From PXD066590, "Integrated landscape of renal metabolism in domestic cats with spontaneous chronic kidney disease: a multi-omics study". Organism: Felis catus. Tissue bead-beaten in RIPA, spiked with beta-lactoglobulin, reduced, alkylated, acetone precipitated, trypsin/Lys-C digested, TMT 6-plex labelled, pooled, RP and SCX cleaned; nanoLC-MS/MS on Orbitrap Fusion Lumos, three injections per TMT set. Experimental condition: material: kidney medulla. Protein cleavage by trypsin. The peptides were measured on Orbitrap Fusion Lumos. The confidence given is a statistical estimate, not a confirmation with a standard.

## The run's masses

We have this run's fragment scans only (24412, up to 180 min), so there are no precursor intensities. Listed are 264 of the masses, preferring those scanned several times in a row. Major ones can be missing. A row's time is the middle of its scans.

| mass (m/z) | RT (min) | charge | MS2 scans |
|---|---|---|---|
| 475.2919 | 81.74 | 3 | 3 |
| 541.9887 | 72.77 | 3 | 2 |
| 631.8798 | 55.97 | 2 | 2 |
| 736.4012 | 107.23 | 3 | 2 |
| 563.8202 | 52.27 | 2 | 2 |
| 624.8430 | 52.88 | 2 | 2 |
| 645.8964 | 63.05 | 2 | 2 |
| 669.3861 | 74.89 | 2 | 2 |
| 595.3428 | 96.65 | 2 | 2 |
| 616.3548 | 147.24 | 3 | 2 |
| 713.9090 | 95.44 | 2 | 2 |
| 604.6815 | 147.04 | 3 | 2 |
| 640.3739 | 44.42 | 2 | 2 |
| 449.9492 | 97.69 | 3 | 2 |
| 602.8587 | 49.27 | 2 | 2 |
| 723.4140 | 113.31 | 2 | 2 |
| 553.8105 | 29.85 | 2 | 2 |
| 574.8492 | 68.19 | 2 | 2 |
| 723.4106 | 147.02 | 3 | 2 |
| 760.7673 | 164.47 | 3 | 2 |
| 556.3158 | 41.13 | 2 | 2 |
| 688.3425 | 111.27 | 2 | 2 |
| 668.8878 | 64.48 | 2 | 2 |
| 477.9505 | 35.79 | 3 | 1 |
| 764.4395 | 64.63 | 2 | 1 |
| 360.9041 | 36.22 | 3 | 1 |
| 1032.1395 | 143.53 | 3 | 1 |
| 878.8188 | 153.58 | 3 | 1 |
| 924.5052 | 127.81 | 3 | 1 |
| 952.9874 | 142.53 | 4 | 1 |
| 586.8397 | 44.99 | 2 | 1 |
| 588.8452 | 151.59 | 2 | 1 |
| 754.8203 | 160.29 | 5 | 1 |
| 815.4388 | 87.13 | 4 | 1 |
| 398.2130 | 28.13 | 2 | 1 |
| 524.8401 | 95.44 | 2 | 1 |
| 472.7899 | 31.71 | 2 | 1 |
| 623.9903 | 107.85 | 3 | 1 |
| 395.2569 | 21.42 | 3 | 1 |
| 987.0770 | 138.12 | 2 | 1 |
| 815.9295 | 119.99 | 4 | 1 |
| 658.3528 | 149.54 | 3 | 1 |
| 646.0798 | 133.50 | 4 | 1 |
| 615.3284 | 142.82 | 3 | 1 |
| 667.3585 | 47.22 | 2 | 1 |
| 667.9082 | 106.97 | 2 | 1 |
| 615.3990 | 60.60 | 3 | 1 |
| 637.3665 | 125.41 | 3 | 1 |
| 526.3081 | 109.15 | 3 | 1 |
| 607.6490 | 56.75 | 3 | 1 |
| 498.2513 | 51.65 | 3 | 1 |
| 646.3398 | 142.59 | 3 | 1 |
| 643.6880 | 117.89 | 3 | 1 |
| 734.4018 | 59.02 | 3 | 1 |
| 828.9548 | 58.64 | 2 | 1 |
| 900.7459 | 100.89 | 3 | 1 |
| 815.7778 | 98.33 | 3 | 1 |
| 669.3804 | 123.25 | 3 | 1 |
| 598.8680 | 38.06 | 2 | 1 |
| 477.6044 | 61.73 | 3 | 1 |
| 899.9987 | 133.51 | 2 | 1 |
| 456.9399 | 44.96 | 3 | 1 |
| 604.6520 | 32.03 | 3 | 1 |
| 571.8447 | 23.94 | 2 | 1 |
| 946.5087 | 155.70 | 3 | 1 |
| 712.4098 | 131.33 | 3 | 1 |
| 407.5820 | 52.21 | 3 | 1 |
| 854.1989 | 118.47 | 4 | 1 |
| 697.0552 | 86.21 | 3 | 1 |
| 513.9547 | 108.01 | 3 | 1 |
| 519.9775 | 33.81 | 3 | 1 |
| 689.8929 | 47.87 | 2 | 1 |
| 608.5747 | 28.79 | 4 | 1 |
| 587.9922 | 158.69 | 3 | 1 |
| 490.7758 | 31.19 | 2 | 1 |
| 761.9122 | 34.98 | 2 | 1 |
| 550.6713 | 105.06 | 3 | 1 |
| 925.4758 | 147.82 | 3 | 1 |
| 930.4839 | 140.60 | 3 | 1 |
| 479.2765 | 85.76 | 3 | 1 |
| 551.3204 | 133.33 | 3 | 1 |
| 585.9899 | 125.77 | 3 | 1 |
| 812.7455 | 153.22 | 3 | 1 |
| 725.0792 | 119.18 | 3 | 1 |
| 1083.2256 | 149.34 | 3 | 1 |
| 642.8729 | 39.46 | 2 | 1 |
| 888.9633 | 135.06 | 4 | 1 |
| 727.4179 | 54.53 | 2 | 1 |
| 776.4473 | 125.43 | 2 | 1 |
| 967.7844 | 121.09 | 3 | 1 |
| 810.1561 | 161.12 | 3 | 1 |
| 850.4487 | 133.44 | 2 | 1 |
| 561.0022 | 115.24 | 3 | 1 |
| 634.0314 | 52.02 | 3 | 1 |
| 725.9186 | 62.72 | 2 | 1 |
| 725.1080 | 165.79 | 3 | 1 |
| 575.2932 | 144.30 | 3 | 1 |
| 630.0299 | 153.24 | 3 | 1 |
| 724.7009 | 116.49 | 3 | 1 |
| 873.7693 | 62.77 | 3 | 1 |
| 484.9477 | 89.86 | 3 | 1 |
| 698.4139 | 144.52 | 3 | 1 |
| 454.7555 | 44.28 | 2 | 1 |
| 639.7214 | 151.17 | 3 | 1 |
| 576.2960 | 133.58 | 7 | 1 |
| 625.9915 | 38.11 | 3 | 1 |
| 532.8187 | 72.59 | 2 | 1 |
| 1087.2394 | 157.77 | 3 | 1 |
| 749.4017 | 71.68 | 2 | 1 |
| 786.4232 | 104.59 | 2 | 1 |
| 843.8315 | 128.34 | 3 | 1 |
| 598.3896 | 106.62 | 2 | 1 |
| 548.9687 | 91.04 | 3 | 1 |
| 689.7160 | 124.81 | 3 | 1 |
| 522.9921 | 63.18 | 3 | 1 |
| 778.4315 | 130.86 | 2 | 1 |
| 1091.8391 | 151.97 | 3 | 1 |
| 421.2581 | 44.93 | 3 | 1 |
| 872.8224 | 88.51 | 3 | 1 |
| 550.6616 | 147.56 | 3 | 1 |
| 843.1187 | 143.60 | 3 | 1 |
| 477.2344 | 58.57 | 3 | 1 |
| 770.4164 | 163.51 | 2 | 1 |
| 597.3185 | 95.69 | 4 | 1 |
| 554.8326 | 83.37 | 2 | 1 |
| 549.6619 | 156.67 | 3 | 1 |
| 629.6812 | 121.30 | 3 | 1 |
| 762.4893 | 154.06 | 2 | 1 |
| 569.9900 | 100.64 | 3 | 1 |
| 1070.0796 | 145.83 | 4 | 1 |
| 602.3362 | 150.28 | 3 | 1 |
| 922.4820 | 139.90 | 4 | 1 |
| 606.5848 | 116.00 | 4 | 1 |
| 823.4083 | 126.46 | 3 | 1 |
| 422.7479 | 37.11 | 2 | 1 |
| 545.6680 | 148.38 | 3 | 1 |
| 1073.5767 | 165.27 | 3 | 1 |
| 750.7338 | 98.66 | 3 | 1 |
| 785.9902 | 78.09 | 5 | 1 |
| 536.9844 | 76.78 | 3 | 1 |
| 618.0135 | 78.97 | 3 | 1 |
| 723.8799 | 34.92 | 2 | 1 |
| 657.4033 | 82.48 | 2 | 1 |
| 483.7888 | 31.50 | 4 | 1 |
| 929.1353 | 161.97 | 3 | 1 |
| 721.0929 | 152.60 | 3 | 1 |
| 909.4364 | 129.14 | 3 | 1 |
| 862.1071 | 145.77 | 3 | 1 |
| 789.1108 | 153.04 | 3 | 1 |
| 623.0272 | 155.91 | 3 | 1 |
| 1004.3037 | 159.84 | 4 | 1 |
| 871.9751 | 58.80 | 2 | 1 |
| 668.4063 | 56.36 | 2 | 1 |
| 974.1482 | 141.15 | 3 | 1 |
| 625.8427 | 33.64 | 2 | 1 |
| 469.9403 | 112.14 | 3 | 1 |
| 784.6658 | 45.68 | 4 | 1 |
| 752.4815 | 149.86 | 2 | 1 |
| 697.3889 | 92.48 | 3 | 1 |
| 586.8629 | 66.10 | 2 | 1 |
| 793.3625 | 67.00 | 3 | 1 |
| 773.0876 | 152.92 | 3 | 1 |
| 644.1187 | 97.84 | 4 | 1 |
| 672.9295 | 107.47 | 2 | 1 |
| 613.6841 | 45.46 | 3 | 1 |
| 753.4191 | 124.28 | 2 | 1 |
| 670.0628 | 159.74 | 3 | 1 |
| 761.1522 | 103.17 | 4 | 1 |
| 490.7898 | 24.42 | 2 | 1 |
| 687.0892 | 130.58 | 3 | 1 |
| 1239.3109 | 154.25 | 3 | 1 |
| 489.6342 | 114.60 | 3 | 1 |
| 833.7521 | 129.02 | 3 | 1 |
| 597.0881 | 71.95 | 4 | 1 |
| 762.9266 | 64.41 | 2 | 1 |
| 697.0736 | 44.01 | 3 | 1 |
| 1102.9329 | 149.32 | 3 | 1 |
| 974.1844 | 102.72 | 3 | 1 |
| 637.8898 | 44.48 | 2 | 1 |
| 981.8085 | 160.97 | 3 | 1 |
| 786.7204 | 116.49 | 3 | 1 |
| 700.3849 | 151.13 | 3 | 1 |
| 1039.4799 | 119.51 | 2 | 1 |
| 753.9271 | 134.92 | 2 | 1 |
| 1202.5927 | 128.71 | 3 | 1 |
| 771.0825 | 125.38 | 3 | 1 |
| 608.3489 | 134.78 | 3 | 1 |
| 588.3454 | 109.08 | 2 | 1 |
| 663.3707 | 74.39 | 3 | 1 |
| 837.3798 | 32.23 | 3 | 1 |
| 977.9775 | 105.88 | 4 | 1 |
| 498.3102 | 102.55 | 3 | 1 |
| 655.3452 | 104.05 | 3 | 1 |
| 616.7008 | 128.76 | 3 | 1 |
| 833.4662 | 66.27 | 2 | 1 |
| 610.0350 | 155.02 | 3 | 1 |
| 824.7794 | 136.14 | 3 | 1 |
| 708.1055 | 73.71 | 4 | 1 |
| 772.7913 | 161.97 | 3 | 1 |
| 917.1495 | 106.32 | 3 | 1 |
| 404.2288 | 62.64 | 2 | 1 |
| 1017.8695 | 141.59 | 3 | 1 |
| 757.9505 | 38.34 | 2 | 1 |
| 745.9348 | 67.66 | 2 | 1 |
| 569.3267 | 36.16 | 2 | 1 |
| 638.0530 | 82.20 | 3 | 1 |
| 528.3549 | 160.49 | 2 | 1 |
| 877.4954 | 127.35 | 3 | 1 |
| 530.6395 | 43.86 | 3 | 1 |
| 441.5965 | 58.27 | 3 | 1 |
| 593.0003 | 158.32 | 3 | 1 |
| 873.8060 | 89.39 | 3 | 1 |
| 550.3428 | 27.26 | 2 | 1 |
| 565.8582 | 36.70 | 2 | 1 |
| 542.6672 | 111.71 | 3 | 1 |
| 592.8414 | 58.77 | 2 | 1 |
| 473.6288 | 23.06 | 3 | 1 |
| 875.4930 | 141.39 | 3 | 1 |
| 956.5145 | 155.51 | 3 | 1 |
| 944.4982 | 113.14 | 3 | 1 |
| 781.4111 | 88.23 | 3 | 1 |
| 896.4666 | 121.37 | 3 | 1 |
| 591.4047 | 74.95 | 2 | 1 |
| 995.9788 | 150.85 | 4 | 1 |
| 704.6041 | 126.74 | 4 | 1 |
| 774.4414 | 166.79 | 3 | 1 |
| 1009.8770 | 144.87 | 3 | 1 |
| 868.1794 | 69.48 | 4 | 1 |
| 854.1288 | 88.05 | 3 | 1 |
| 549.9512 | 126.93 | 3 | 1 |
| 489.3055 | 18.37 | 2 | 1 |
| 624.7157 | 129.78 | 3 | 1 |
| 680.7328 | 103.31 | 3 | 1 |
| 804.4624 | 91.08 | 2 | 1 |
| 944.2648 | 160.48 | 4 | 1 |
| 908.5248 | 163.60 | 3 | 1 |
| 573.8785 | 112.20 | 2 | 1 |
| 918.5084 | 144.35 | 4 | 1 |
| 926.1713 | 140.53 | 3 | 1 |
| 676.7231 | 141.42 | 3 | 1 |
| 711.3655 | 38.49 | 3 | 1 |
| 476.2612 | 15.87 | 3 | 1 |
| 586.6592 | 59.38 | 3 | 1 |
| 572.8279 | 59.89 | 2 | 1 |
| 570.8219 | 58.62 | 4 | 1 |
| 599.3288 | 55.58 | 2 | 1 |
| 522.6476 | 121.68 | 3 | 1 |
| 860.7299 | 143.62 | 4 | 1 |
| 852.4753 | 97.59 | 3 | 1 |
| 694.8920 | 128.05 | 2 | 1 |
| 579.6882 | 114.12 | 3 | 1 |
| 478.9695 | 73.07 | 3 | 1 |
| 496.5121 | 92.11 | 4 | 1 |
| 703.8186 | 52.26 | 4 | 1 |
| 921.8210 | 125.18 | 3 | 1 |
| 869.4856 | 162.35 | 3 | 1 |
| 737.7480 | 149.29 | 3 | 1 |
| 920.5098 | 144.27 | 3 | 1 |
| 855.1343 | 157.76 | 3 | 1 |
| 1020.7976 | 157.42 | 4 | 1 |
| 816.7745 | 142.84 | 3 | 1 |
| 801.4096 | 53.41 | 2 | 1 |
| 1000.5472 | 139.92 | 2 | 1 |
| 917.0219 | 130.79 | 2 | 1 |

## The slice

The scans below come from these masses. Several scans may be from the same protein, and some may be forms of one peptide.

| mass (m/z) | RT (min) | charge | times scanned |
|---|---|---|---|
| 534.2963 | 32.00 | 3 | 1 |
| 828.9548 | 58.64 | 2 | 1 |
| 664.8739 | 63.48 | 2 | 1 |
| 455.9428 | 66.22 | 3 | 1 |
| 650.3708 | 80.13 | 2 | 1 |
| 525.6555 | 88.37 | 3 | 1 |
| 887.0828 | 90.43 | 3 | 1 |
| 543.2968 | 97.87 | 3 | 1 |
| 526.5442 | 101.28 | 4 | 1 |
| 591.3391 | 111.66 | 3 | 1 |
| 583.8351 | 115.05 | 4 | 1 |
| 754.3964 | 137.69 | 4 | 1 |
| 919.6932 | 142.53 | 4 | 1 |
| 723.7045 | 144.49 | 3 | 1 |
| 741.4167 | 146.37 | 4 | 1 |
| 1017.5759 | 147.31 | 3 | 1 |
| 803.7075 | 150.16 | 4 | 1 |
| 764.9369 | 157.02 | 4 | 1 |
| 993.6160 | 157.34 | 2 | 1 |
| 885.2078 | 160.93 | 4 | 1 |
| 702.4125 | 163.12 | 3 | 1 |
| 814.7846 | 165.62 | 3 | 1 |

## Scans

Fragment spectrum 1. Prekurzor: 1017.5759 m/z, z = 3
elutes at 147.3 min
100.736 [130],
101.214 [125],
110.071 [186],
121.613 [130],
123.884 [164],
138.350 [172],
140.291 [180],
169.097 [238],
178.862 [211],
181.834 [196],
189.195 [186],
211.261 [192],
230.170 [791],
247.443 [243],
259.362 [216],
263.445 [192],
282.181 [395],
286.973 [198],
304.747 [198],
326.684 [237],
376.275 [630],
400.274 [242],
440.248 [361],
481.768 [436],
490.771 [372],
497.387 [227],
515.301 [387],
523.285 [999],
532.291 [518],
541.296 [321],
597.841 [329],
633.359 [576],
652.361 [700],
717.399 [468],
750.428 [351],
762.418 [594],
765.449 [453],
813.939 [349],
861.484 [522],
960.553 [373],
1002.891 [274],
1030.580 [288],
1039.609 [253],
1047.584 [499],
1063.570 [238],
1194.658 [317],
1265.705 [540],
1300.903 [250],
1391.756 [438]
Interpreted peaks:
- y1, 376.275
- y4, 762.418
- y5, 861.484
- y6, 960.553
- y7, 1047.584
- y11, 1391.756
- b2, 400.274
- b3, 515.301
- b4, 652.361
- b4^2, 326.684
- b5, 765.449
- b6^2, 440.248
- b7^2, 490.771
- b8^2, 541.296
- b9, 1194.658
- b9^2, 597.841
- b10, 1265.705
- b10^2, 633.359
- b12^2, 717.399
- b7-18^2, 481.768
- b8-18, 1063.570
- b8-18^2, 532.291
- AP internal, 169.097
- IAP internal, 282.181
- Imm-H, 110.071
- cleaved tag, 230.170
Top hit: [TMT6plex]-AVDHINTTIAPALISSGLSVVEQEK[TMT6plex] (99%)
Protein: a variant or close relative of phosphopyruvate hydratase (ENO1, A0ABI8AHC4)

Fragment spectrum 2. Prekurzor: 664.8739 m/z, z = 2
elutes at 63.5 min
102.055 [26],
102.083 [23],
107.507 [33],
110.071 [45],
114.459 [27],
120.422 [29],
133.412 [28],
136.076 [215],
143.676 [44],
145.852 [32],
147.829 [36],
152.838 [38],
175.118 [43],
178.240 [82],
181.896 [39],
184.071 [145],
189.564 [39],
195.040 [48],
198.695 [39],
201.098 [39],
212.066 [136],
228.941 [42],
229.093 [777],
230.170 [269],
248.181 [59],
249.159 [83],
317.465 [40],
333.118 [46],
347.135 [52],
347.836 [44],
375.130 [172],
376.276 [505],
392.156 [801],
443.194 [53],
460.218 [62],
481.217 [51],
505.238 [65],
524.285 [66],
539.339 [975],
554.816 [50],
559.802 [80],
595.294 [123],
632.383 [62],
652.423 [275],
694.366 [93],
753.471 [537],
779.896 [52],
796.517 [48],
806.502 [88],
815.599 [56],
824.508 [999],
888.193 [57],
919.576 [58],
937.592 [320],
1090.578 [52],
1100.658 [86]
Interpreted peaks:
- y1, 376.276
- y2, 539.339
- y3, 652.423
- y4, 753.471
- y5, 824.508
- y6, 937.592
- y7, 1100.658
- b2, 229.093
- b3, 392.156
- b4, 505.238
- y5-18, 806.502
- y6-18, 919.576
- b2-17, 212.066
- b3-17, 375.130
- a2, 201.098
- Imm-Y, 136.076
- cleaved tag, 230.170
Top hit: NNYIATIYK[TMT6plex] (99%)
Protein: Phospholipid phosphatase 1 (PLPP1, A0ABI7Z921)

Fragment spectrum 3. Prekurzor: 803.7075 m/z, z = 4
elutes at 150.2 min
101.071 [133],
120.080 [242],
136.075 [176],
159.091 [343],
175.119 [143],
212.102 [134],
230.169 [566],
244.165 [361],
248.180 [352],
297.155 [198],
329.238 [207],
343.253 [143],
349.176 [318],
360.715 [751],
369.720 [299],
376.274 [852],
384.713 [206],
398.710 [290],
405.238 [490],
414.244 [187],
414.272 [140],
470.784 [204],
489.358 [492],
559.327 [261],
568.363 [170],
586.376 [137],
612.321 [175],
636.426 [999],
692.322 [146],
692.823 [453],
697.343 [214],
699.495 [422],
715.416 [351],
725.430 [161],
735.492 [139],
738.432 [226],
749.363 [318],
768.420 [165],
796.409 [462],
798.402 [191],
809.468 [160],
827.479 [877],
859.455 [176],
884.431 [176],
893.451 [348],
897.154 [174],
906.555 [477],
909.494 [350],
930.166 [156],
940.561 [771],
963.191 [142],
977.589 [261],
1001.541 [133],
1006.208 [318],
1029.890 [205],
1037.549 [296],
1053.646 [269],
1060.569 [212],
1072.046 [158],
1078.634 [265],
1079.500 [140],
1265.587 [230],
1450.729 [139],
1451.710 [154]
Interpreted peaks:
- y1, 376.274
- y2, 489.358
- y3, 636.426
- y4, 735.492
- y6, 906.555
- y7, 977.589
- y8, 1078.634
- b1, 329.238
- b4, 568.363
- b7, 827.479
- b8, 940.561
- b9, 1053.646
- b6-18, 738.432
- b7-18, 809.468
- PAQ internal, 297.155
- Imm-Q, 101.071
- Imm-F, 120.080
- cleaved tag, 230.169
Top hit: [TMT6plex]-VPAATSAIITNDGIGINPAQTAGNVFLK[TMT6plex] (90%)
Protein: Ubiquitin-fold modifier 1 (RAB31, A0ABI7ZQ74)

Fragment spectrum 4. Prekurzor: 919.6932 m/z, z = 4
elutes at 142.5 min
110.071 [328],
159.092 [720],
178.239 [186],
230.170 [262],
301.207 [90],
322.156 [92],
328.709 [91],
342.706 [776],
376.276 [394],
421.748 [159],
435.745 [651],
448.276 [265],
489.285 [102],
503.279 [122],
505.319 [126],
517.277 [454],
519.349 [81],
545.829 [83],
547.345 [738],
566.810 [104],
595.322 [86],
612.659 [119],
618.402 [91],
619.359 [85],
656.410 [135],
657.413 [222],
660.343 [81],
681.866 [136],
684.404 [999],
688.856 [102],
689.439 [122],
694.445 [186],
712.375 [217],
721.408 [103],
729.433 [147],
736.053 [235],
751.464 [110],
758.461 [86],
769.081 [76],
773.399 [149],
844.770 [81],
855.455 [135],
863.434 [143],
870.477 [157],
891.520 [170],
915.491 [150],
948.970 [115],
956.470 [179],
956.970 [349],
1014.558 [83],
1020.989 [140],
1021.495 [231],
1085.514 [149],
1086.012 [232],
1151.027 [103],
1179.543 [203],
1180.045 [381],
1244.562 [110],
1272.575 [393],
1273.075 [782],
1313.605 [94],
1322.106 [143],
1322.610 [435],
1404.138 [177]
Interpreted peaks:
- y1, 376.276
- y2, 505.319
- y3, 618.402
- y4, 689.439
- y6, 891.520
- y10^2, 681.866
- y13^2, 863.434
- y15^2, 956.470
- y16^2, 1020.989
- y17^2, 1085.514
- y18^2, 1151.027
- y19^2, 1179.543
- y21^2, 1272.575
- y22^2, 1322.106
- b1, 301.207
- b2, 448.276
- b3, 547.345
- b4, 684.404
- b4^2, 342.706
- b5, 870.477
- b5^2, 435.745
- b6^2, 517.277
- b7^2, 566.810
- b8^2, 595.322
- y22-17^2, 1313.605
- a3, 519.349
- a4, 656.410
- Imm-H, 110.071
- Imm-W, 159.092
- cleaved tag, 230.170
- y15^2 isotope, 956.970
- y16^2 isotope, 1021.495
- y17^2 isotope, 1086.012
- y19^2 isotope, 1180.045
- y21^2 isotope, 1273.075
- y22^2 isotope, 1322.610
Top hit: [TMT6plex]-AFVHWYVGEGMEEGEFSEAREDMAALEK[TMT6plex] (99%)
Protein: Tubulin alpha chain (TUBA1B, A0ABI7ZID7)

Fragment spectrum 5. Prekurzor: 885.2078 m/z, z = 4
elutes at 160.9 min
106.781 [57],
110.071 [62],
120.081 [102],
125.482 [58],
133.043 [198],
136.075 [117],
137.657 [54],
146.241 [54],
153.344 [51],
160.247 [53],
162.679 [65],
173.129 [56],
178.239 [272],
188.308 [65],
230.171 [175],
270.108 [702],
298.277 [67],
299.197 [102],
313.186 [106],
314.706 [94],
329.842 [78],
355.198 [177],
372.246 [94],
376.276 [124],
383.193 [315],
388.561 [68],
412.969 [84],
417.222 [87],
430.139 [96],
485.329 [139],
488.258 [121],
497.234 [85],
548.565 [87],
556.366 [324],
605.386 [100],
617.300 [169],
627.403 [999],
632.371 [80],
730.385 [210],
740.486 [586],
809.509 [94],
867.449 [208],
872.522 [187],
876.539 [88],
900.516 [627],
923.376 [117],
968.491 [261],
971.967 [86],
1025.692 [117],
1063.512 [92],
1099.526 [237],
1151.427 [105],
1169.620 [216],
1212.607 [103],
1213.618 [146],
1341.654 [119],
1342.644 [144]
Interpreted peaks:
- y3, 417.222
- y4, 488.258
- y5, 617.300
- y6, 730.385
- y7, 867.449
- y8, 968.491
- y9, 1099.526
- y10, 1212.607
- y11, 1341.654
- y17^2, 971.967
- b2, 372.246
- b3, 485.329
- b4, 556.366
- b5, 627.403
- b6, 740.486
- b7, 900.516
- b10, 1169.620
- a7, 872.522
- PGD internal, 270.108
- IQA internal, 313.186
- PGDL internal, 383.193
- C[Carbamidomethyl]PGD internal, 430.139
- Imm-H, 110.071
- Imm-C(cam), 133.043
- cleaved tag, 230.171
- y10 isotope, 1213.618
Top hit: [TMT6plex]-AALAALC[Carbamidomethyl]PGDLIQAINGESTELMTHLEAQNR at M+1 (99%)
Protein: PDZ and LIM domain protein 4 (PDLIM4, A0ABI7ZDX7)

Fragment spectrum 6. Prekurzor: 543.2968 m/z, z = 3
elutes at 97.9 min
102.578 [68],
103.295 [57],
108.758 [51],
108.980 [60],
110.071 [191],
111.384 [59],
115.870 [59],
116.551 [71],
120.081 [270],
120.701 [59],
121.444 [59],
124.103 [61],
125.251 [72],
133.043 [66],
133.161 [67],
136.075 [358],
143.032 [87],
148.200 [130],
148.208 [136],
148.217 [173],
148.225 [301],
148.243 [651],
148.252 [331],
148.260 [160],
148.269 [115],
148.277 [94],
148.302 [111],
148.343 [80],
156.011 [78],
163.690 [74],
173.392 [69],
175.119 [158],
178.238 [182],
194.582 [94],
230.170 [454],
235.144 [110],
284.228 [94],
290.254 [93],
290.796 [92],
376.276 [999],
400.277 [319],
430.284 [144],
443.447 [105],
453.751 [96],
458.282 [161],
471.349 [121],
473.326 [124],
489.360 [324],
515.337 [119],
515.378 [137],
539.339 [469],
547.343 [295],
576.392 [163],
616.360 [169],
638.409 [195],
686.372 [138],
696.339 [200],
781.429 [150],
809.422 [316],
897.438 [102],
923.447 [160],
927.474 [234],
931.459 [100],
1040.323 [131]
Interpreted peaks:
- y1, 376.276
- y2, 489.360
- y3, 576.392
- b2, 400.277
- b3, 547.343
- b6, 923.447
- y2-18, 471.349
- Imm-F, 120.081
- Imm-C(cam), 133.043
- cleaved tag, 230.170
Top hit: [TMT6plex]-GIFC[Carbamidomethyl]TDESIK[TMT6plex] (99%)
Protein: Phospholipid phosphatase 1 (PLPP1, A0ABI7Z921)

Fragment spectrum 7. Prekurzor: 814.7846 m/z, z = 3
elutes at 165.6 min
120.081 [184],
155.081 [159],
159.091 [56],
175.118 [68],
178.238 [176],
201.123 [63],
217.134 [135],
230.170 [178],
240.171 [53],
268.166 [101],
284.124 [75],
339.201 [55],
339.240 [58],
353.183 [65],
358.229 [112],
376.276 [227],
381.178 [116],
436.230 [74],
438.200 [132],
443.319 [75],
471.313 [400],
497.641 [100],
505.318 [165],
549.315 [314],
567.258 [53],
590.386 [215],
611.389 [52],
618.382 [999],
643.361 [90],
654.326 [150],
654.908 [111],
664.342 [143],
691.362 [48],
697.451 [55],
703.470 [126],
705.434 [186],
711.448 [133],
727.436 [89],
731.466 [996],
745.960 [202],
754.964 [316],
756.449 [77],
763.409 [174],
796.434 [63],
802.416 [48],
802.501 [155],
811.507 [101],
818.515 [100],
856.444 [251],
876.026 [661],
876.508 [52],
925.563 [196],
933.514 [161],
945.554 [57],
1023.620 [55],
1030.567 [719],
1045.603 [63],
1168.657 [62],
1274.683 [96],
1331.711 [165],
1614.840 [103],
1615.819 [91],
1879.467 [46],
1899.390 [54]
Interpreted peaks:
- y1, 175.118
- y4, 436.230
- y5, 549.315
- y6, 664.342
- y7, 763.409
- y9, 933.514
- y10, 1030.567
- y12, 1274.683
- y13, 1331.711
- y16, 1614.840
- y17^2, 856.444
- b2, 358.229
- b3, 471.313
- b4, 618.382
- b5, 731.466
- b7, 925.563
- b10, 1168.657
- a3, 443.319
- a4, 590.386
- a5, 703.470
- PG internal, 155.081
- PGI internal, 268.166
- PGE internal, 284.124
- PPGE internal, 381.178
- PPGEG internal, 438.200
- Imm-F, 120.081
- cleaved tag, 230.170
Top hit: [TMT6plex]-GALFLPPGEGPFPGIVDLFGGR (99%)
Protein: Acyl-coenzyme A amino acid N-acyltransferase 2-like (MRPL50, A0ABI7WL16)

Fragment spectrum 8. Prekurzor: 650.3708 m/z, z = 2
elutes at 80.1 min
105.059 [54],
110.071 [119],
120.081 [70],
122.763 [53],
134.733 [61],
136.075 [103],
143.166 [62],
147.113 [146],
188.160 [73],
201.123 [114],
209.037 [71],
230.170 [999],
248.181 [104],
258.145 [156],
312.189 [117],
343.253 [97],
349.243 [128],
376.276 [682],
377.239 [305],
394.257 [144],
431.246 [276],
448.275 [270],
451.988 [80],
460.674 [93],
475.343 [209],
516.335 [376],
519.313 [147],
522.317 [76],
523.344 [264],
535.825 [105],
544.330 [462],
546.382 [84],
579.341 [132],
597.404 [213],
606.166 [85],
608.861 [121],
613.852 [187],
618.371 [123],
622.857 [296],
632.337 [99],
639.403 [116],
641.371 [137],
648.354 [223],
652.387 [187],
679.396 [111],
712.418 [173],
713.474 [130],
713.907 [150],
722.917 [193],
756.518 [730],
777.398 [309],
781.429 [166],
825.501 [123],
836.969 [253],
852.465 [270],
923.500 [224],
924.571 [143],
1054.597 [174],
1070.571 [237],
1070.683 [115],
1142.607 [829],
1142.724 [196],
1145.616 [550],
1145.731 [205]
Interpreted peaks:
- y1, 376.276
- y2, 523.344
- y3, 652.387
- y4, 781.429
- y5, 852.465
- y6, 923.500
- b1, 377.239
- b2, 448.275
- b3, 519.313
- b4, 648.354
- b5, 777.398
- a1, 349.243
- parent-18^2, 641.371
- Imm-F, 120.081
- cleaved tag, 230.170
Top hit: [TMT6plex]-FAAEEFK[TMT6plex] (99%)
Protein: Ubiquitin-fold modifier 1 (RAB31, A0ABI7ZQ74)

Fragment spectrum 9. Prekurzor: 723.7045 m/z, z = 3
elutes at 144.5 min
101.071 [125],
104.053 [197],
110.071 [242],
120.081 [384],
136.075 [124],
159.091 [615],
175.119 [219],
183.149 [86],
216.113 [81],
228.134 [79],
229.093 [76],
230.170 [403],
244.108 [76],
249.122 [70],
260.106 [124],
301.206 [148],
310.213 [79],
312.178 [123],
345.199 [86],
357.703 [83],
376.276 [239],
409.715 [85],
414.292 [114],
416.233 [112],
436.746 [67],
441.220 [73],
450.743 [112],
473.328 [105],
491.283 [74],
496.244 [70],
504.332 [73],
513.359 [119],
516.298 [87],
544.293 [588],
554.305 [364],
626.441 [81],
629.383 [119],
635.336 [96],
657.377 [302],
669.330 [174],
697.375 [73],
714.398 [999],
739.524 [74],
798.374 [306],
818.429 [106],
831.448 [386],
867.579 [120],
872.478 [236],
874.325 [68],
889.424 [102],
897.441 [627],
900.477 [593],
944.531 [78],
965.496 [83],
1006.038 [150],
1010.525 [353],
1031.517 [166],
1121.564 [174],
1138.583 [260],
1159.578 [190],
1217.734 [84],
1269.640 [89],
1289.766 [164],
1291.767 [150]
Interpreted peaks:
- y1, 175.119
- y3, 441.220
- y4, 554.305
- y5, 669.330
- y6, 798.374
- y7, 897.441
- y8, 1010.525
- y9, 1138.583
- b1, 345.199
- b2, 416.233
- b3, 544.293
- b4, 657.377
- b5, 714.398
- b6, 900.477
- b7, 1031.517
- b8, 1159.578
- y9-17, 1121.564
- b5-17, 697.375
- a3, 516.298
- a4, 629.383
- a6, 872.478
- GW-28 internal, 216.113
- GW internal, 244.108
- MQ internal, 260.106
- Imm-Q, 101.071
- Imm-M, 104.053
- Imm-H, 110.071
- Imm-W, 159.091
- cleaved tag, 230.170
Top hit: [TMT6plex]-DAQIGWMQIVEDLHER (99%)
Protein: RAB3 GTPase activating non-catalytic protein subunit 2 (RAB3GAP2, A0ABI7W399)

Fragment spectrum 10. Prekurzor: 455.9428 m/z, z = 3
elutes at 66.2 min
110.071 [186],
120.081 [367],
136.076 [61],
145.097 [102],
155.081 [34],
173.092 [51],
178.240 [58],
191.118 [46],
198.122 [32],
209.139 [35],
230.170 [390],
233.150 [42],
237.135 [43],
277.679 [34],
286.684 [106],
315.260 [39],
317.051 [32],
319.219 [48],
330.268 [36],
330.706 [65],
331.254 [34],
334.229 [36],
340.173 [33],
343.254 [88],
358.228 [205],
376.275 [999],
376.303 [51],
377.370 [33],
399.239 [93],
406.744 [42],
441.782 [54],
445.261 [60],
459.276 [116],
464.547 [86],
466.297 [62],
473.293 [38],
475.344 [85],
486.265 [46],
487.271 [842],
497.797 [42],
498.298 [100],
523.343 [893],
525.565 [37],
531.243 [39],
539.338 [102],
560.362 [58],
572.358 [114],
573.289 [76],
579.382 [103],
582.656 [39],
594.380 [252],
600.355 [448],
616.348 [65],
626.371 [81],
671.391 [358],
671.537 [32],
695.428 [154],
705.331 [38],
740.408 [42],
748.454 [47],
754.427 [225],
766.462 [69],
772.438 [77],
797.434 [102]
Interpreted peaks:
- y1, 376.275
- y2, 523.343
- y3, 594.380
- y4, 695.428
- y5, 766.462
- b1, 358.228
- b2, 487.271
- b3, 600.355
- b4, 671.391
- b5, 772.438
- y5-18, 748.454
- b5-18, 754.427
- a2, 459.276
- a3, 572.358
- AT-28 internal, 145.097
- AT-18 internal, 155.081
- AT internal, 173.092
- Imm-F, 120.081
- cleaved tag, 230.170
Top hit: [TMT6plex]-QEIATAFK[TMT6plex] (99%)
Protein: Annexin (ANXA5, A0ABI7XV86)

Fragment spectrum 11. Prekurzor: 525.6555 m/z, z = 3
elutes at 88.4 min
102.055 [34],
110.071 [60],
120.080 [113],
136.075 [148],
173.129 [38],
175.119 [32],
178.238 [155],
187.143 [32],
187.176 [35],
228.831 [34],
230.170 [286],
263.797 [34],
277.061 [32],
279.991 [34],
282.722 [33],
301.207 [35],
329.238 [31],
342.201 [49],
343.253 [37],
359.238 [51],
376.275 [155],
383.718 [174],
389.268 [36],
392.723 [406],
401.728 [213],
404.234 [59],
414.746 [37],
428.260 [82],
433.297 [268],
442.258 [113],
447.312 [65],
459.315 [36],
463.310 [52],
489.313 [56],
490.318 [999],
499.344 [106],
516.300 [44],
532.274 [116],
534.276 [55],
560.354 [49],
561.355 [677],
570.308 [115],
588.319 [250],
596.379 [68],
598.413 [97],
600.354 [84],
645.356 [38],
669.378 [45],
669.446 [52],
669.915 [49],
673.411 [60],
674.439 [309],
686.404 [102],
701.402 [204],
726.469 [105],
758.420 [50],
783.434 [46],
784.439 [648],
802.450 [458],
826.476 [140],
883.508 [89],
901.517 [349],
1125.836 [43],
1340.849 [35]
Interpreted peaks:
- y1, 376.275
- y2, 433.297
- y3, 490.318
- y4, 561.355
- y5, 674.439
- b2, 404.234
- b4, 588.319
- b5, 701.402
- b6, 802.450
- b7, 901.517
- b4-18, 570.308
- b6-18, 784.439
- b7-18, 883.508
- a5, 673.411
- cleaved tag, 230.170
Top hit: [TMT6plex]-SSPSLTVLAGGK[TMT6plex] (99%)
Protein: Multifunctional fusion protein (ALDH4A1, A0ABI7YPM2)

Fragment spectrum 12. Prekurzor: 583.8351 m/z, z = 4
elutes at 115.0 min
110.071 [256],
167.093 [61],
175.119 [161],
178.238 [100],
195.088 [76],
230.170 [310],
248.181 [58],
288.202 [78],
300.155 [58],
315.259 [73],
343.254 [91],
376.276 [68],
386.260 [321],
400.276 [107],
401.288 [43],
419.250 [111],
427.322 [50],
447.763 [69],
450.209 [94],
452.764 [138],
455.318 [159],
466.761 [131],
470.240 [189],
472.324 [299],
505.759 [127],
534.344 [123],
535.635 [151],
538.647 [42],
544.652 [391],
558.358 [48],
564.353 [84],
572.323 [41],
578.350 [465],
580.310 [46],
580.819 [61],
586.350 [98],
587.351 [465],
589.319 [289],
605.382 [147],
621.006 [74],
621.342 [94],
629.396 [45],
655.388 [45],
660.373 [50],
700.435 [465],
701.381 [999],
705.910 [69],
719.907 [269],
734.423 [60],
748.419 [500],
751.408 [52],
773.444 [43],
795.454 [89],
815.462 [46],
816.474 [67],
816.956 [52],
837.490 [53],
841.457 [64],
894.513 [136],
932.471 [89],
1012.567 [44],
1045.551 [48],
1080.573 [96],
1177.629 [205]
Interpreted peaks:
- y1, 175.119
- y2, 288.202
- y3, 401.288
- y4, 472.324
- y5, 587.351
- y6, 700.435
- y7, 837.490
- y7^2, 419.250
- y8, 894.513
- y8^2, 447.763
- y10, 1080.573
- y11, 1177.629
- y11^2, 589.319
- y13^2, 816.474
- y13^3, 544.652
- b1, 343.254
- b2, 400.276
- b3, 586.350
- b4, 701.381
- b6^2, 578.350
- b8^2, 655.388
- b9^2, 719.907
- b10^2, 748.419
- b13^3, 621.006
- y11-18^2, 580.310
- a1, 315.259
- a3, 558.358
- GH-28 internal, 167.093
- GH internal, 195.088
- LDA internal, 300.155
- PK[TMT6plex]-28 internal, 427.322
- PK[TMT6plex] internal, 455.318
- PK[TMT6plex]PGEG internal, 795.454
- Imm-H, 110.071
- cleaved tag, 230.170
- b13^3 isotope, 621.342
Top hit: [TMT6plex]-LGWDPK[TMT6plex]PGEGHLDALLR (99%)
Protein: Aminopeptidase (NPEPPS, A0ABI7XWW4)
Likely co-fragmented peptide: [TMT6plex]-LGGEVSC[Carbamidomethyl]LVAGTK[TMT6plex] [z=3] - y1 376.276, y3 534.344, y4 605.382, b7 932.471, b8 1045.551

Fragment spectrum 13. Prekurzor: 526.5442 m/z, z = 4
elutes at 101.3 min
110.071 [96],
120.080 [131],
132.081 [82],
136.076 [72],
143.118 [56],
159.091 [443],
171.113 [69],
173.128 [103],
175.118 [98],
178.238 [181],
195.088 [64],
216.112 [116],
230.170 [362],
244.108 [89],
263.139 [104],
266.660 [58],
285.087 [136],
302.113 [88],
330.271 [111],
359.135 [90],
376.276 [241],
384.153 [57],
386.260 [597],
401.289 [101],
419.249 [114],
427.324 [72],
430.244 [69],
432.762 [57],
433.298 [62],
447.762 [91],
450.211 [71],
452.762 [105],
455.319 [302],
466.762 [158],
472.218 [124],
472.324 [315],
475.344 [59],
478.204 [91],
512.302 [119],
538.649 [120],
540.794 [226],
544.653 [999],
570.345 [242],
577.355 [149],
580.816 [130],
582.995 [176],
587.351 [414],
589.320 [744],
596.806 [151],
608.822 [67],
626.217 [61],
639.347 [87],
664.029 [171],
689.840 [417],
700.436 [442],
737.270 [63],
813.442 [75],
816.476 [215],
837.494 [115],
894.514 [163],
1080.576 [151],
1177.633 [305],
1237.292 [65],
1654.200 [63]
Relative to scan 12, the neutral mass is about 229.16 Da lighter. Recurring here: that scan's y7^2, y8, y8^2, y10, y11, y11^2, y13^2 and y13^3. Shifted by that mass: scan 12's b2 to 171.113, b4 to 472.218.
Interpreted peaks:
- y1, 175.118
- y3, 401.289
- y4, 472.324
- y5, 587.351
- y6, 700.436
- y7, 837.494
- y7^2, 419.249
- y8, 894.514
- y8^2, 447.762
- y10, 1080.576
- y10^2, 540.794
- y11, 1177.633
- y11^2, 589.320
- y13^2, 816.476
- y13^3, 544.653
- y14^3, 582.995
- y16^3, 664.029
- b2, 171.113
- b4, 472.218
- a2, 143.118
- GH internal, 195.088
- GW-28 internal, 216.112
- GW internal, 244.108
- WD internal, 302.113
- GWD internal, 359.135
- PK[TMT6plex]-28 internal, 427.324
- PK[TMT6plex] internal, 455.319
- PGEGH internal, 478.204
- DPK[TMT6plex] internal, 570.345
- Imm-H, 110.071
- Imm-W, 159.091
- cleaved tag, 230.170
Top hit: LGWDPK[TMT6plex]PGEGHLDALLR (99%)
Protein: Aminopeptidase (NPEPPS, A0ABI7XWW4)

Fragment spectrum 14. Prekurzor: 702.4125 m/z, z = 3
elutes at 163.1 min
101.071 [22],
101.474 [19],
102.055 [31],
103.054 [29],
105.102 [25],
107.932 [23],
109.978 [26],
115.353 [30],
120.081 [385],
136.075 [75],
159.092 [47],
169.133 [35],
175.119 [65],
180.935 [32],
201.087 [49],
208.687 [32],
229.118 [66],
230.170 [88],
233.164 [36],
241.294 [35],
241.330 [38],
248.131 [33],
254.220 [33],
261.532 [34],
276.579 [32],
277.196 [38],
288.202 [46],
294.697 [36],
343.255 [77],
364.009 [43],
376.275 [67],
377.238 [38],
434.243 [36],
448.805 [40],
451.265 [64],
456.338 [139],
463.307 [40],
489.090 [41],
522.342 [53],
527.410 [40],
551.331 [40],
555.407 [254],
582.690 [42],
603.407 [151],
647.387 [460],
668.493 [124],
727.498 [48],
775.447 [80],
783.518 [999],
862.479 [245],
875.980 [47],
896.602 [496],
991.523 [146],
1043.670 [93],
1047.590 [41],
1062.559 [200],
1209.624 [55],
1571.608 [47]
Interpreted peaks:
- y1, 175.119
- y2, 288.202
- y3, 451.265
- y5, 647.387
- y6, 775.447
- y7, 862.479
- y8, 991.523
- y9, 1062.559
- y10, 1209.624
- b1, 343.255
- b2, 456.338
- b3, 555.407
- b4, 668.493
- b5, 783.518
- b6, 896.602
- b7, 1043.670
- y3-17, 434.243
- a3, 527.410
- AE internal, 201.087
- LD internal, 229.118
- Imm-Q, 101.071
- Imm-E, 102.055
- Imm-F, 120.081
- Imm-Y, 136.075
- cleaved tag, 230.170
Top hit: [TMT6plex]-LLVLDLFAESQPVYIR (99%)
Protein: N-acetyl-alpha-glucosaminidase (NAGLU, A0ABI7X4W2)

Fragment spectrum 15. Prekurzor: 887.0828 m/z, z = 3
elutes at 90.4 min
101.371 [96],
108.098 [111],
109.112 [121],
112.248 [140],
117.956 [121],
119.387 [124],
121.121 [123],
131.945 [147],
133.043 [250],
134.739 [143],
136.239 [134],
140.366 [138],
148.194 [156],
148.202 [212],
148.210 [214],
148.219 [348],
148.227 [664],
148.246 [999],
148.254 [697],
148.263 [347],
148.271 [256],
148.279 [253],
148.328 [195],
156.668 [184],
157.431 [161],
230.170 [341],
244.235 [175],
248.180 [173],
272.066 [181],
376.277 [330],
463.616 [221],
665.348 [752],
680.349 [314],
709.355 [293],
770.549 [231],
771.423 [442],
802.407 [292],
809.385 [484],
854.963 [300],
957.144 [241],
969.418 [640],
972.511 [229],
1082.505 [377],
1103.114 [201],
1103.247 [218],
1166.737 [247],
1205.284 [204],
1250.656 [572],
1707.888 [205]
Interpreted peaks:
- y1, 376.277
- y3, 665.348
- y4, 802.407
- y6, 972.511
- y11^2, 709.355
- b4, 680.349
- b5, 809.385
- b6, 969.418
- b7, 1082.505
- Imm-C(cam), 133.043
- cleaved tag, 230.170
Top hit: [TMT6plex]-EASYEC[Carbamidomethyl]LC[Carbamidomethyl]PGGFSGLHC[Carbamidomethyl]EK[TMT6plex] (99%)
Protein: Agrin (AGRN, A0ABI7YBZ4)

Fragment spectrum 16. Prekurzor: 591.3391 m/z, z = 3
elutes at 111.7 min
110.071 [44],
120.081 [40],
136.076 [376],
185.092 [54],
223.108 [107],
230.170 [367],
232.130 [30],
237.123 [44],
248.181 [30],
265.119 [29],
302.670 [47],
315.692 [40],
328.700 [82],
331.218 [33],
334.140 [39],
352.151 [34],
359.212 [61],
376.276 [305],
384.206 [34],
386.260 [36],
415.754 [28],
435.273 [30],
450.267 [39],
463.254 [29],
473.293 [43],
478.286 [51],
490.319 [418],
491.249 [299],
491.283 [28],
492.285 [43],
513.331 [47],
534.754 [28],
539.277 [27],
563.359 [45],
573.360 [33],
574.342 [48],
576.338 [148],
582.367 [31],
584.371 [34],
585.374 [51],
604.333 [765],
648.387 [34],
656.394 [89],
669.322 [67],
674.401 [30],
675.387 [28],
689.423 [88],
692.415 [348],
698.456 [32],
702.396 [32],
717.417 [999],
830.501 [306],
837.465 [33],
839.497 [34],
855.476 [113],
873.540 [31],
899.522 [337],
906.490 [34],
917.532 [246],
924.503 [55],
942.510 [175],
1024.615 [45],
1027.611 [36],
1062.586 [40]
Interpreted peaks:
- y1, 376.276
- y2, 490.319
- y4, 692.415
- y5, 855.476
- y6, 942.510
- b1, 331.218
- b2, 491.249
- b3, 604.333
- b4, 717.417
- b5, 830.501
- b6, 917.532
- y2-17, 473.293
- y3-18, 573.360
- y3-17, 574.342
- y4-18, 674.401
- y4-17, 675.387
- y5-18, 837.465
- y6-18, 924.503
- b6-18, 899.522
- b7-18, 1062.586
- a2, 463.254
- a3, 576.338
- a4, 689.423
- YT-28 internal, 237.123
- YT internal, 265.119
- SYT-18 internal, 334.140
- SYT internal, 352.151
- Imm-Y, 136.076
- cleaved tag, 230.170
Top hit: [TMT6plex]-TC[Carbamidomethyl]LLISYTTNK[TMT6plex] (99%)
Protein: Cell division control protein 42 homolog (CDC42, A0ABI8AKJ9)

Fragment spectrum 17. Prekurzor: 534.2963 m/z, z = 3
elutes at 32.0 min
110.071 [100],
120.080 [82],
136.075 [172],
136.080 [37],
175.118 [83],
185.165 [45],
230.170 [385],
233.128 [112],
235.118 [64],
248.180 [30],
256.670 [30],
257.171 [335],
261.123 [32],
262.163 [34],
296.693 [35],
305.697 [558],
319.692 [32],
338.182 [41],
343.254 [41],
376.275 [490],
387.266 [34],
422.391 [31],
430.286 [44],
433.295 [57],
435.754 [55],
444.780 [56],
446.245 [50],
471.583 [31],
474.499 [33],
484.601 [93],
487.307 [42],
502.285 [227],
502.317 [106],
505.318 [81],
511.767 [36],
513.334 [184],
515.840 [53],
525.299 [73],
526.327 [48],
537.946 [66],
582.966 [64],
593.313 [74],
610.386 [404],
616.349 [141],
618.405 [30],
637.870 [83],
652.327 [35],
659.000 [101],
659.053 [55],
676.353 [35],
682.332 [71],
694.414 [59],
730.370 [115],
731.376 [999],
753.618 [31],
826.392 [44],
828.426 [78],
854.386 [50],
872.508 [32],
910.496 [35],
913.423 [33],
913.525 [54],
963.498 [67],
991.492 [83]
Interpreted peaks:
- y1, 376.275
- y2, 513.334
- y2^2, 257.171
- y3, 610.386
- y3^2, 305.697
- y5^2, 435.754
- b1, 343.254
- b2, 430.286
- b3, 487.307
- b4, 616.349
- b5, 731.376
- b6, 828.426
- b7, 991.492
- a7, 963.498
- PY-28 internal, 233.128
- PH internal, 235.118
- PY internal, 261.123
- Imm-H, 110.071
- Imm-Y, 136.075
- cleaved tag, 230.170
Top hit: [TMT6plex]-ISGEDPYPHK[TMT6plex] (99%)
Protein: Lysine--tRNA ligase (KARS1, A0ABI7W7T6)

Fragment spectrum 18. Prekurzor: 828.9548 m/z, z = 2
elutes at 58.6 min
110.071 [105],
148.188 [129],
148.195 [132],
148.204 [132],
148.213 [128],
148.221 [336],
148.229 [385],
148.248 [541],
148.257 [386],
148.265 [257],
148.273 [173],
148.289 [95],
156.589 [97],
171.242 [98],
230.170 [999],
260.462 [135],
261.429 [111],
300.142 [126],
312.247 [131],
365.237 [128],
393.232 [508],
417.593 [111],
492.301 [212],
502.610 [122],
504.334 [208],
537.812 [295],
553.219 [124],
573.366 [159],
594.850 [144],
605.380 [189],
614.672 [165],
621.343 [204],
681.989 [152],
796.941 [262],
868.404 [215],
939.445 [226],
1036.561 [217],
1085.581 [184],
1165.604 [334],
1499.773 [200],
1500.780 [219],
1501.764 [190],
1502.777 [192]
Interpreted peaks:
- y2, 504.334
- y3, 605.380
- y7, 1036.561
- y8, 1165.604
- b1, 393.232
- b2, 492.301
- b3, 621.343
- b5, 868.404
- b6, 939.445
- a1, 365.237
- cleaved tag, 230.170
Top hit: [TMT6plex]-YVEC[Carbamidomethyl]SALTQK[TMT6plex] (99%)
Protein: Cell division control protein 42 homolog (CDC42, A0ABI8AKJ9)

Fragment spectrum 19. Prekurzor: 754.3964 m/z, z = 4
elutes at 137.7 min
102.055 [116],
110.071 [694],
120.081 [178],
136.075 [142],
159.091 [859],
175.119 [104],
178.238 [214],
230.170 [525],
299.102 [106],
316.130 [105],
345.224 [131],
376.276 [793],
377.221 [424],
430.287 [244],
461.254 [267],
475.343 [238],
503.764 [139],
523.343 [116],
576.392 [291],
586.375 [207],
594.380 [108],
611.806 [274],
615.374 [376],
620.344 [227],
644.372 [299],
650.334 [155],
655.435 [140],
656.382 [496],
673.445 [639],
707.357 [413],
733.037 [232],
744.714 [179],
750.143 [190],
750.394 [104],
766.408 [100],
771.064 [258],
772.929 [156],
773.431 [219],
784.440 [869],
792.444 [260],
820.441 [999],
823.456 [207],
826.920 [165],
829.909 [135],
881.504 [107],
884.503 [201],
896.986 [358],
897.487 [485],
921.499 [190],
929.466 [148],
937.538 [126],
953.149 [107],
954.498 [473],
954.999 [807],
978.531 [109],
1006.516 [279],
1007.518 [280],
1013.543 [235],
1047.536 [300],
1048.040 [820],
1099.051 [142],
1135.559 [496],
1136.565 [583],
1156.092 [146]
Interpreted peaks:
- y1, 175.119
- y3, 345.224
- y6, 644.372
- y9^2, 615.374
- y12^2, 772.929
- y13^2, 823.456
- y14^2, 896.986
- y15^2, 954.498
- y16^2, 1047.536
- b2, 430.287
- b4, 656.382
- b5, 784.440
- b6, 921.499
- b6^2, 461.254
- b8^2, 611.806
- parent-17^4, 750.143
- DLK[TMT6plex] internal, 586.375
- Imm-E, 102.055
- Imm-H, 110.071
- Imm-F, 120.081
- Imm-W, 159.091
- cleaved tag, 230.170
- parent-17^4 isotope, 750.394
- y12^2 isotope, 773.431
- y14^2 isotope, 897.487
- y15^2 isotope, 954.999
Top hit: [TMT6plex]-ISPEQHWDFTAEDLK[TMT6plex]DLGEIGR (99%)
Protein: mitogen-activated protein kinase kinase (MAP2K4, A0ABI8A3P4)

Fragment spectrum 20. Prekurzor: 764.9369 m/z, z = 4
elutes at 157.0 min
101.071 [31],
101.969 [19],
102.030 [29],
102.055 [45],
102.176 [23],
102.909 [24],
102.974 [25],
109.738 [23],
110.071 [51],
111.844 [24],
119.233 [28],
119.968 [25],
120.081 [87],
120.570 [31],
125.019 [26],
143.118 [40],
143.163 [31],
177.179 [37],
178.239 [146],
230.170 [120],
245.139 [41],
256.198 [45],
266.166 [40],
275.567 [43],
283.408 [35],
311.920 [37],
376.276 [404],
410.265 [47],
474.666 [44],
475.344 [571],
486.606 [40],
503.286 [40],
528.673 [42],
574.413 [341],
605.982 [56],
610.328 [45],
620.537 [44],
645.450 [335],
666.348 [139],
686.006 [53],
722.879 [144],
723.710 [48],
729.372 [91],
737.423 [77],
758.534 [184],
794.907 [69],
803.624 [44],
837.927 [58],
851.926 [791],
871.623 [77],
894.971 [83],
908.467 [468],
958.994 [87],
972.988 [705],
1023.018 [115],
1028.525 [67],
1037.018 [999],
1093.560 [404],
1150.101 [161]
Interpreted peaks:
- y1, 376.276
- y2, 475.344
- y3, 574.413
- y4, 645.450
- y5, 758.534
- y6, 871.623
- b10^2, 722.879
- b12^2, 794.907
- b13^2, 851.926
- b14^2, 908.467
- b15^2, 972.988
- b16^2, 1037.018
- b17^2, 1093.560
- b18^2, 1150.101
- Imm-Q, 101.071
- Imm-E, 102.055
- cleaved tag, 230.170
Top hit: [TMT6plex]-QIEETIDRETSGNLEQLLLAVVK[TMT6plex] (99%)
Protein: Annexin (ANXA5, A0ABI7XV86)

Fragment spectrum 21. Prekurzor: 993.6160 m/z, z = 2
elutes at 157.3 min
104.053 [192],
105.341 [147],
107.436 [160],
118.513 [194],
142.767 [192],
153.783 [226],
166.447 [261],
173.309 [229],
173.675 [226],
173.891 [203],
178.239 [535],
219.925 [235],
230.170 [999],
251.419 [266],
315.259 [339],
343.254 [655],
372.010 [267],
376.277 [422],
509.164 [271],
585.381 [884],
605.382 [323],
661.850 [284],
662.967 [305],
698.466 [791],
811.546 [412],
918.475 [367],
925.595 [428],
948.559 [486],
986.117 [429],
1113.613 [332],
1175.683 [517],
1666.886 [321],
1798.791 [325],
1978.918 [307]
Interpreted peaks:
- y1, 376.277
- y3, 605.382
- y6, 948.559
- y8, 1175.683
- b1, 343.254
- b3, 585.381
- b4, 698.466
- b5, 811.546
- b6, 925.595
- a1, 315.259
- cleaved tag, 230.170
Top hit: [TMT6plex]-IIELLNITELTQK[TMT6plex] (99%)
Protein: Signal transducer and activator of transcription (STAT1, A0ABI7ZKF4)

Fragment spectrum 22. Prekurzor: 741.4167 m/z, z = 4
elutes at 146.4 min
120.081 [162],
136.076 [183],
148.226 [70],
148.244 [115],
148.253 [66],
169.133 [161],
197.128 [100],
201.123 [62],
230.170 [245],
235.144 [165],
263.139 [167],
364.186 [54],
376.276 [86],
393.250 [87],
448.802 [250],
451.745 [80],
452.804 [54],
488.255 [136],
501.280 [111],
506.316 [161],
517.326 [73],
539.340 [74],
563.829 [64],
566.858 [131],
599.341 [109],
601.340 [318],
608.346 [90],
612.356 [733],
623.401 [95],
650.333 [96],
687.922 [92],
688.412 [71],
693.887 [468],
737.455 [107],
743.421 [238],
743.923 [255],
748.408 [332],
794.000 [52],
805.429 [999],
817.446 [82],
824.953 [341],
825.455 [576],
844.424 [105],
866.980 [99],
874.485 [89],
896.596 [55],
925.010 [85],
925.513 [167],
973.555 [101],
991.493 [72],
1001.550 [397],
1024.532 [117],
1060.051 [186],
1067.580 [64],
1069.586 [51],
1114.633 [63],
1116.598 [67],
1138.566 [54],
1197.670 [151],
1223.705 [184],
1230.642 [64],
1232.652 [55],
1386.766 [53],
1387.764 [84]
Interpreted peaks:
- y1, 376.276
- y2, 539.340
- y3, 896.596
- y3^2, 448.802
- y4^2, 506.316
- y5^2, 563.829
- y6, 1223.705
- y6^2, 612.356
- y7, 1386.766
- y7^2, 693.887
- y8^2, 743.421
- y9^2, 824.953
- y10^2, 874.485
- y11^2, 925.010
- b2, 488.255
- b3, 601.340
- b4, 748.408
- b5, 805.429
- b7, 1001.550
- b8, 1114.633
- b9-18, 1197.670
- a7, 973.555
- PV-28 internal, 169.133
- PV internal, 197.128
- TV internal, 201.123
- VY-28 internal, 235.144
- VY internal, 263.139
- TVY internal, 364.186
- Imm-F, 120.081
- Imm-Y, 136.076
- cleaved tag, 230.170
- y8^2 isotope, 743.923
- y9^2 isotope, 825.455
- y11^2 isotope, 925.513
- y7 isotope, 1387.764
Top hit: [TMT6plex]-EEIFGPVLTVYVYPDDK[TMT6plex]YK[TMT6plex] (99%)
Protein: Multifunctional fusion protein (ALDH4A1, A0ABI7YPM2)

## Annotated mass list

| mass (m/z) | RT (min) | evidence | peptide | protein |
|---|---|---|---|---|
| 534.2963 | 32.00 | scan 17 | [TMT6plex]-ISGEDPYPHK[TMT6plex] | KARS1 |
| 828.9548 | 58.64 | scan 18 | [TMT6plex]-YVEC[Carbamidomethyl]SALTQK[TMT6plex] | CDC42 |
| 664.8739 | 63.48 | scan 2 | NNYIATIYK[TMT6plex] | PLPP1 |
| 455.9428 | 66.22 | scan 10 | [TMT6plex]-QEIATAFK[TMT6plex] | ANXA5 |
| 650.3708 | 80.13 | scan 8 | [TMT6plex]-FAAEEFK[TMT6plex] | RAB31 |
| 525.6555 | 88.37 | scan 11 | [TMT6plex]-SSPSLTVLAGGK[TMT6plex] | ALDH4A1 |
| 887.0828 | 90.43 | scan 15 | [TMT6plex]-EASYEC[Carbamidomethyl]LC[Carbamidomethyl]PGGFSGLHC[Carbamidomethyl]EK[TMT6plex] | AGRN |
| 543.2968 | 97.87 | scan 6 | [TMT6plex]-GIFC[Carbamidomethyl]TDESIK[TMT6plex] | PLPP1 |
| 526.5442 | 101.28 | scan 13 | LGWDPK[TMT6plex]PGEGHLDALLR | NPEPPS |
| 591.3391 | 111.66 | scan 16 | [TMT6plex]-TC[Carbamidomethyl]LLISYTTNK[TMT6plex] | CDC42 |
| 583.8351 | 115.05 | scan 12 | [TMT6plex]-LGWDPK[TMT6plex]PGEGHLDALLR | NPEPPS |
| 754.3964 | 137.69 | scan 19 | [TMT6plex]-ISPEQHWDFTAEDLK[TMT6plex]DLGEIGR | MAP2K4 |
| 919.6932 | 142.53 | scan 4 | [TMT6plex]-AFVHWYVGEGMEEGEFSEAREDMAALEK[TMT6plex] | TUBA1B |
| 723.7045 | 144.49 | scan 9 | [TMT6plex]-DAQIGWMQIVEDLHER | RAB3GAP2 |
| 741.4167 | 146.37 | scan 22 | [TMT6plex]-EEIFGPVLTVYVYPDDK[TMT6plex]YK[TMT6plex] | ALDH4A1 |
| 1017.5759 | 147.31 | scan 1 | [TMT6plex]-AVDHINTTIAPALISSGLSVVEQEK[TMT6plex] | a variant or close relative of ENO1 |
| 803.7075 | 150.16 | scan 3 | [TMT6plex]-VPAATSAIITNDGIGINPAQTAGNVFLK[TMT6plex] | RAB31 |
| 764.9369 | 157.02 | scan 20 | [TMT6plex]-QIEETIDRETSGNLEQLLLAVVK[TMT6plex] | ANXA5 |
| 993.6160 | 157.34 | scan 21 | [TMT6plex]-IIELLNITELTQK[TMT6plex] | STAT1 |
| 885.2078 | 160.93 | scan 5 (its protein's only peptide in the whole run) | [TMT6plex]-AALAALC[Carbamidomethyl]PGDLIQAINGESTELMTHLEAQNR at M+1 | PDLIM4 (rests on one peptide) |
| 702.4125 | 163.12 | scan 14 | [TMT6plex]-LLVLDLFAESQPVYIR | NAGLU |
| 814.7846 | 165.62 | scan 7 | [TMT6plex]-GALFLPPGEGPFPGIVDLFGGR | MRPL50 |

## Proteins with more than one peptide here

- Scans 2 and 6: 2 peptides of Phospholipid phosphatase 1 (PLPP1, A0ABI7Z921). These scans cover residues 37-46 and 92-100 of its 285 residues.
- Scans 3 and 8: 2 peptides of Ubiquitin-fold modifier 1 (RAB31, A0ABI7ZQ74). These scans cover residues 125-159 of its 175 residues.
- Scans 10 and 20: 2 peptides of Annexin (ANXA5, A0ABI7XV86). These scans cover residues 53-60 and 222-244 of its 323 residues.
- Scans 11 and 22: 2 peptides of Multifunctional fusion protein (ALDH4A1, A0ABI7YPM2). These scans cover residues 409-420 and 446-464 of its 607 residues.
- Scans 16 and 18: 2 peptides of Cell division control protein 42 homolog (CDC42, A0ABI8AKJ9). These scans cover residues 17-27 and 154-163 of its 198 residues.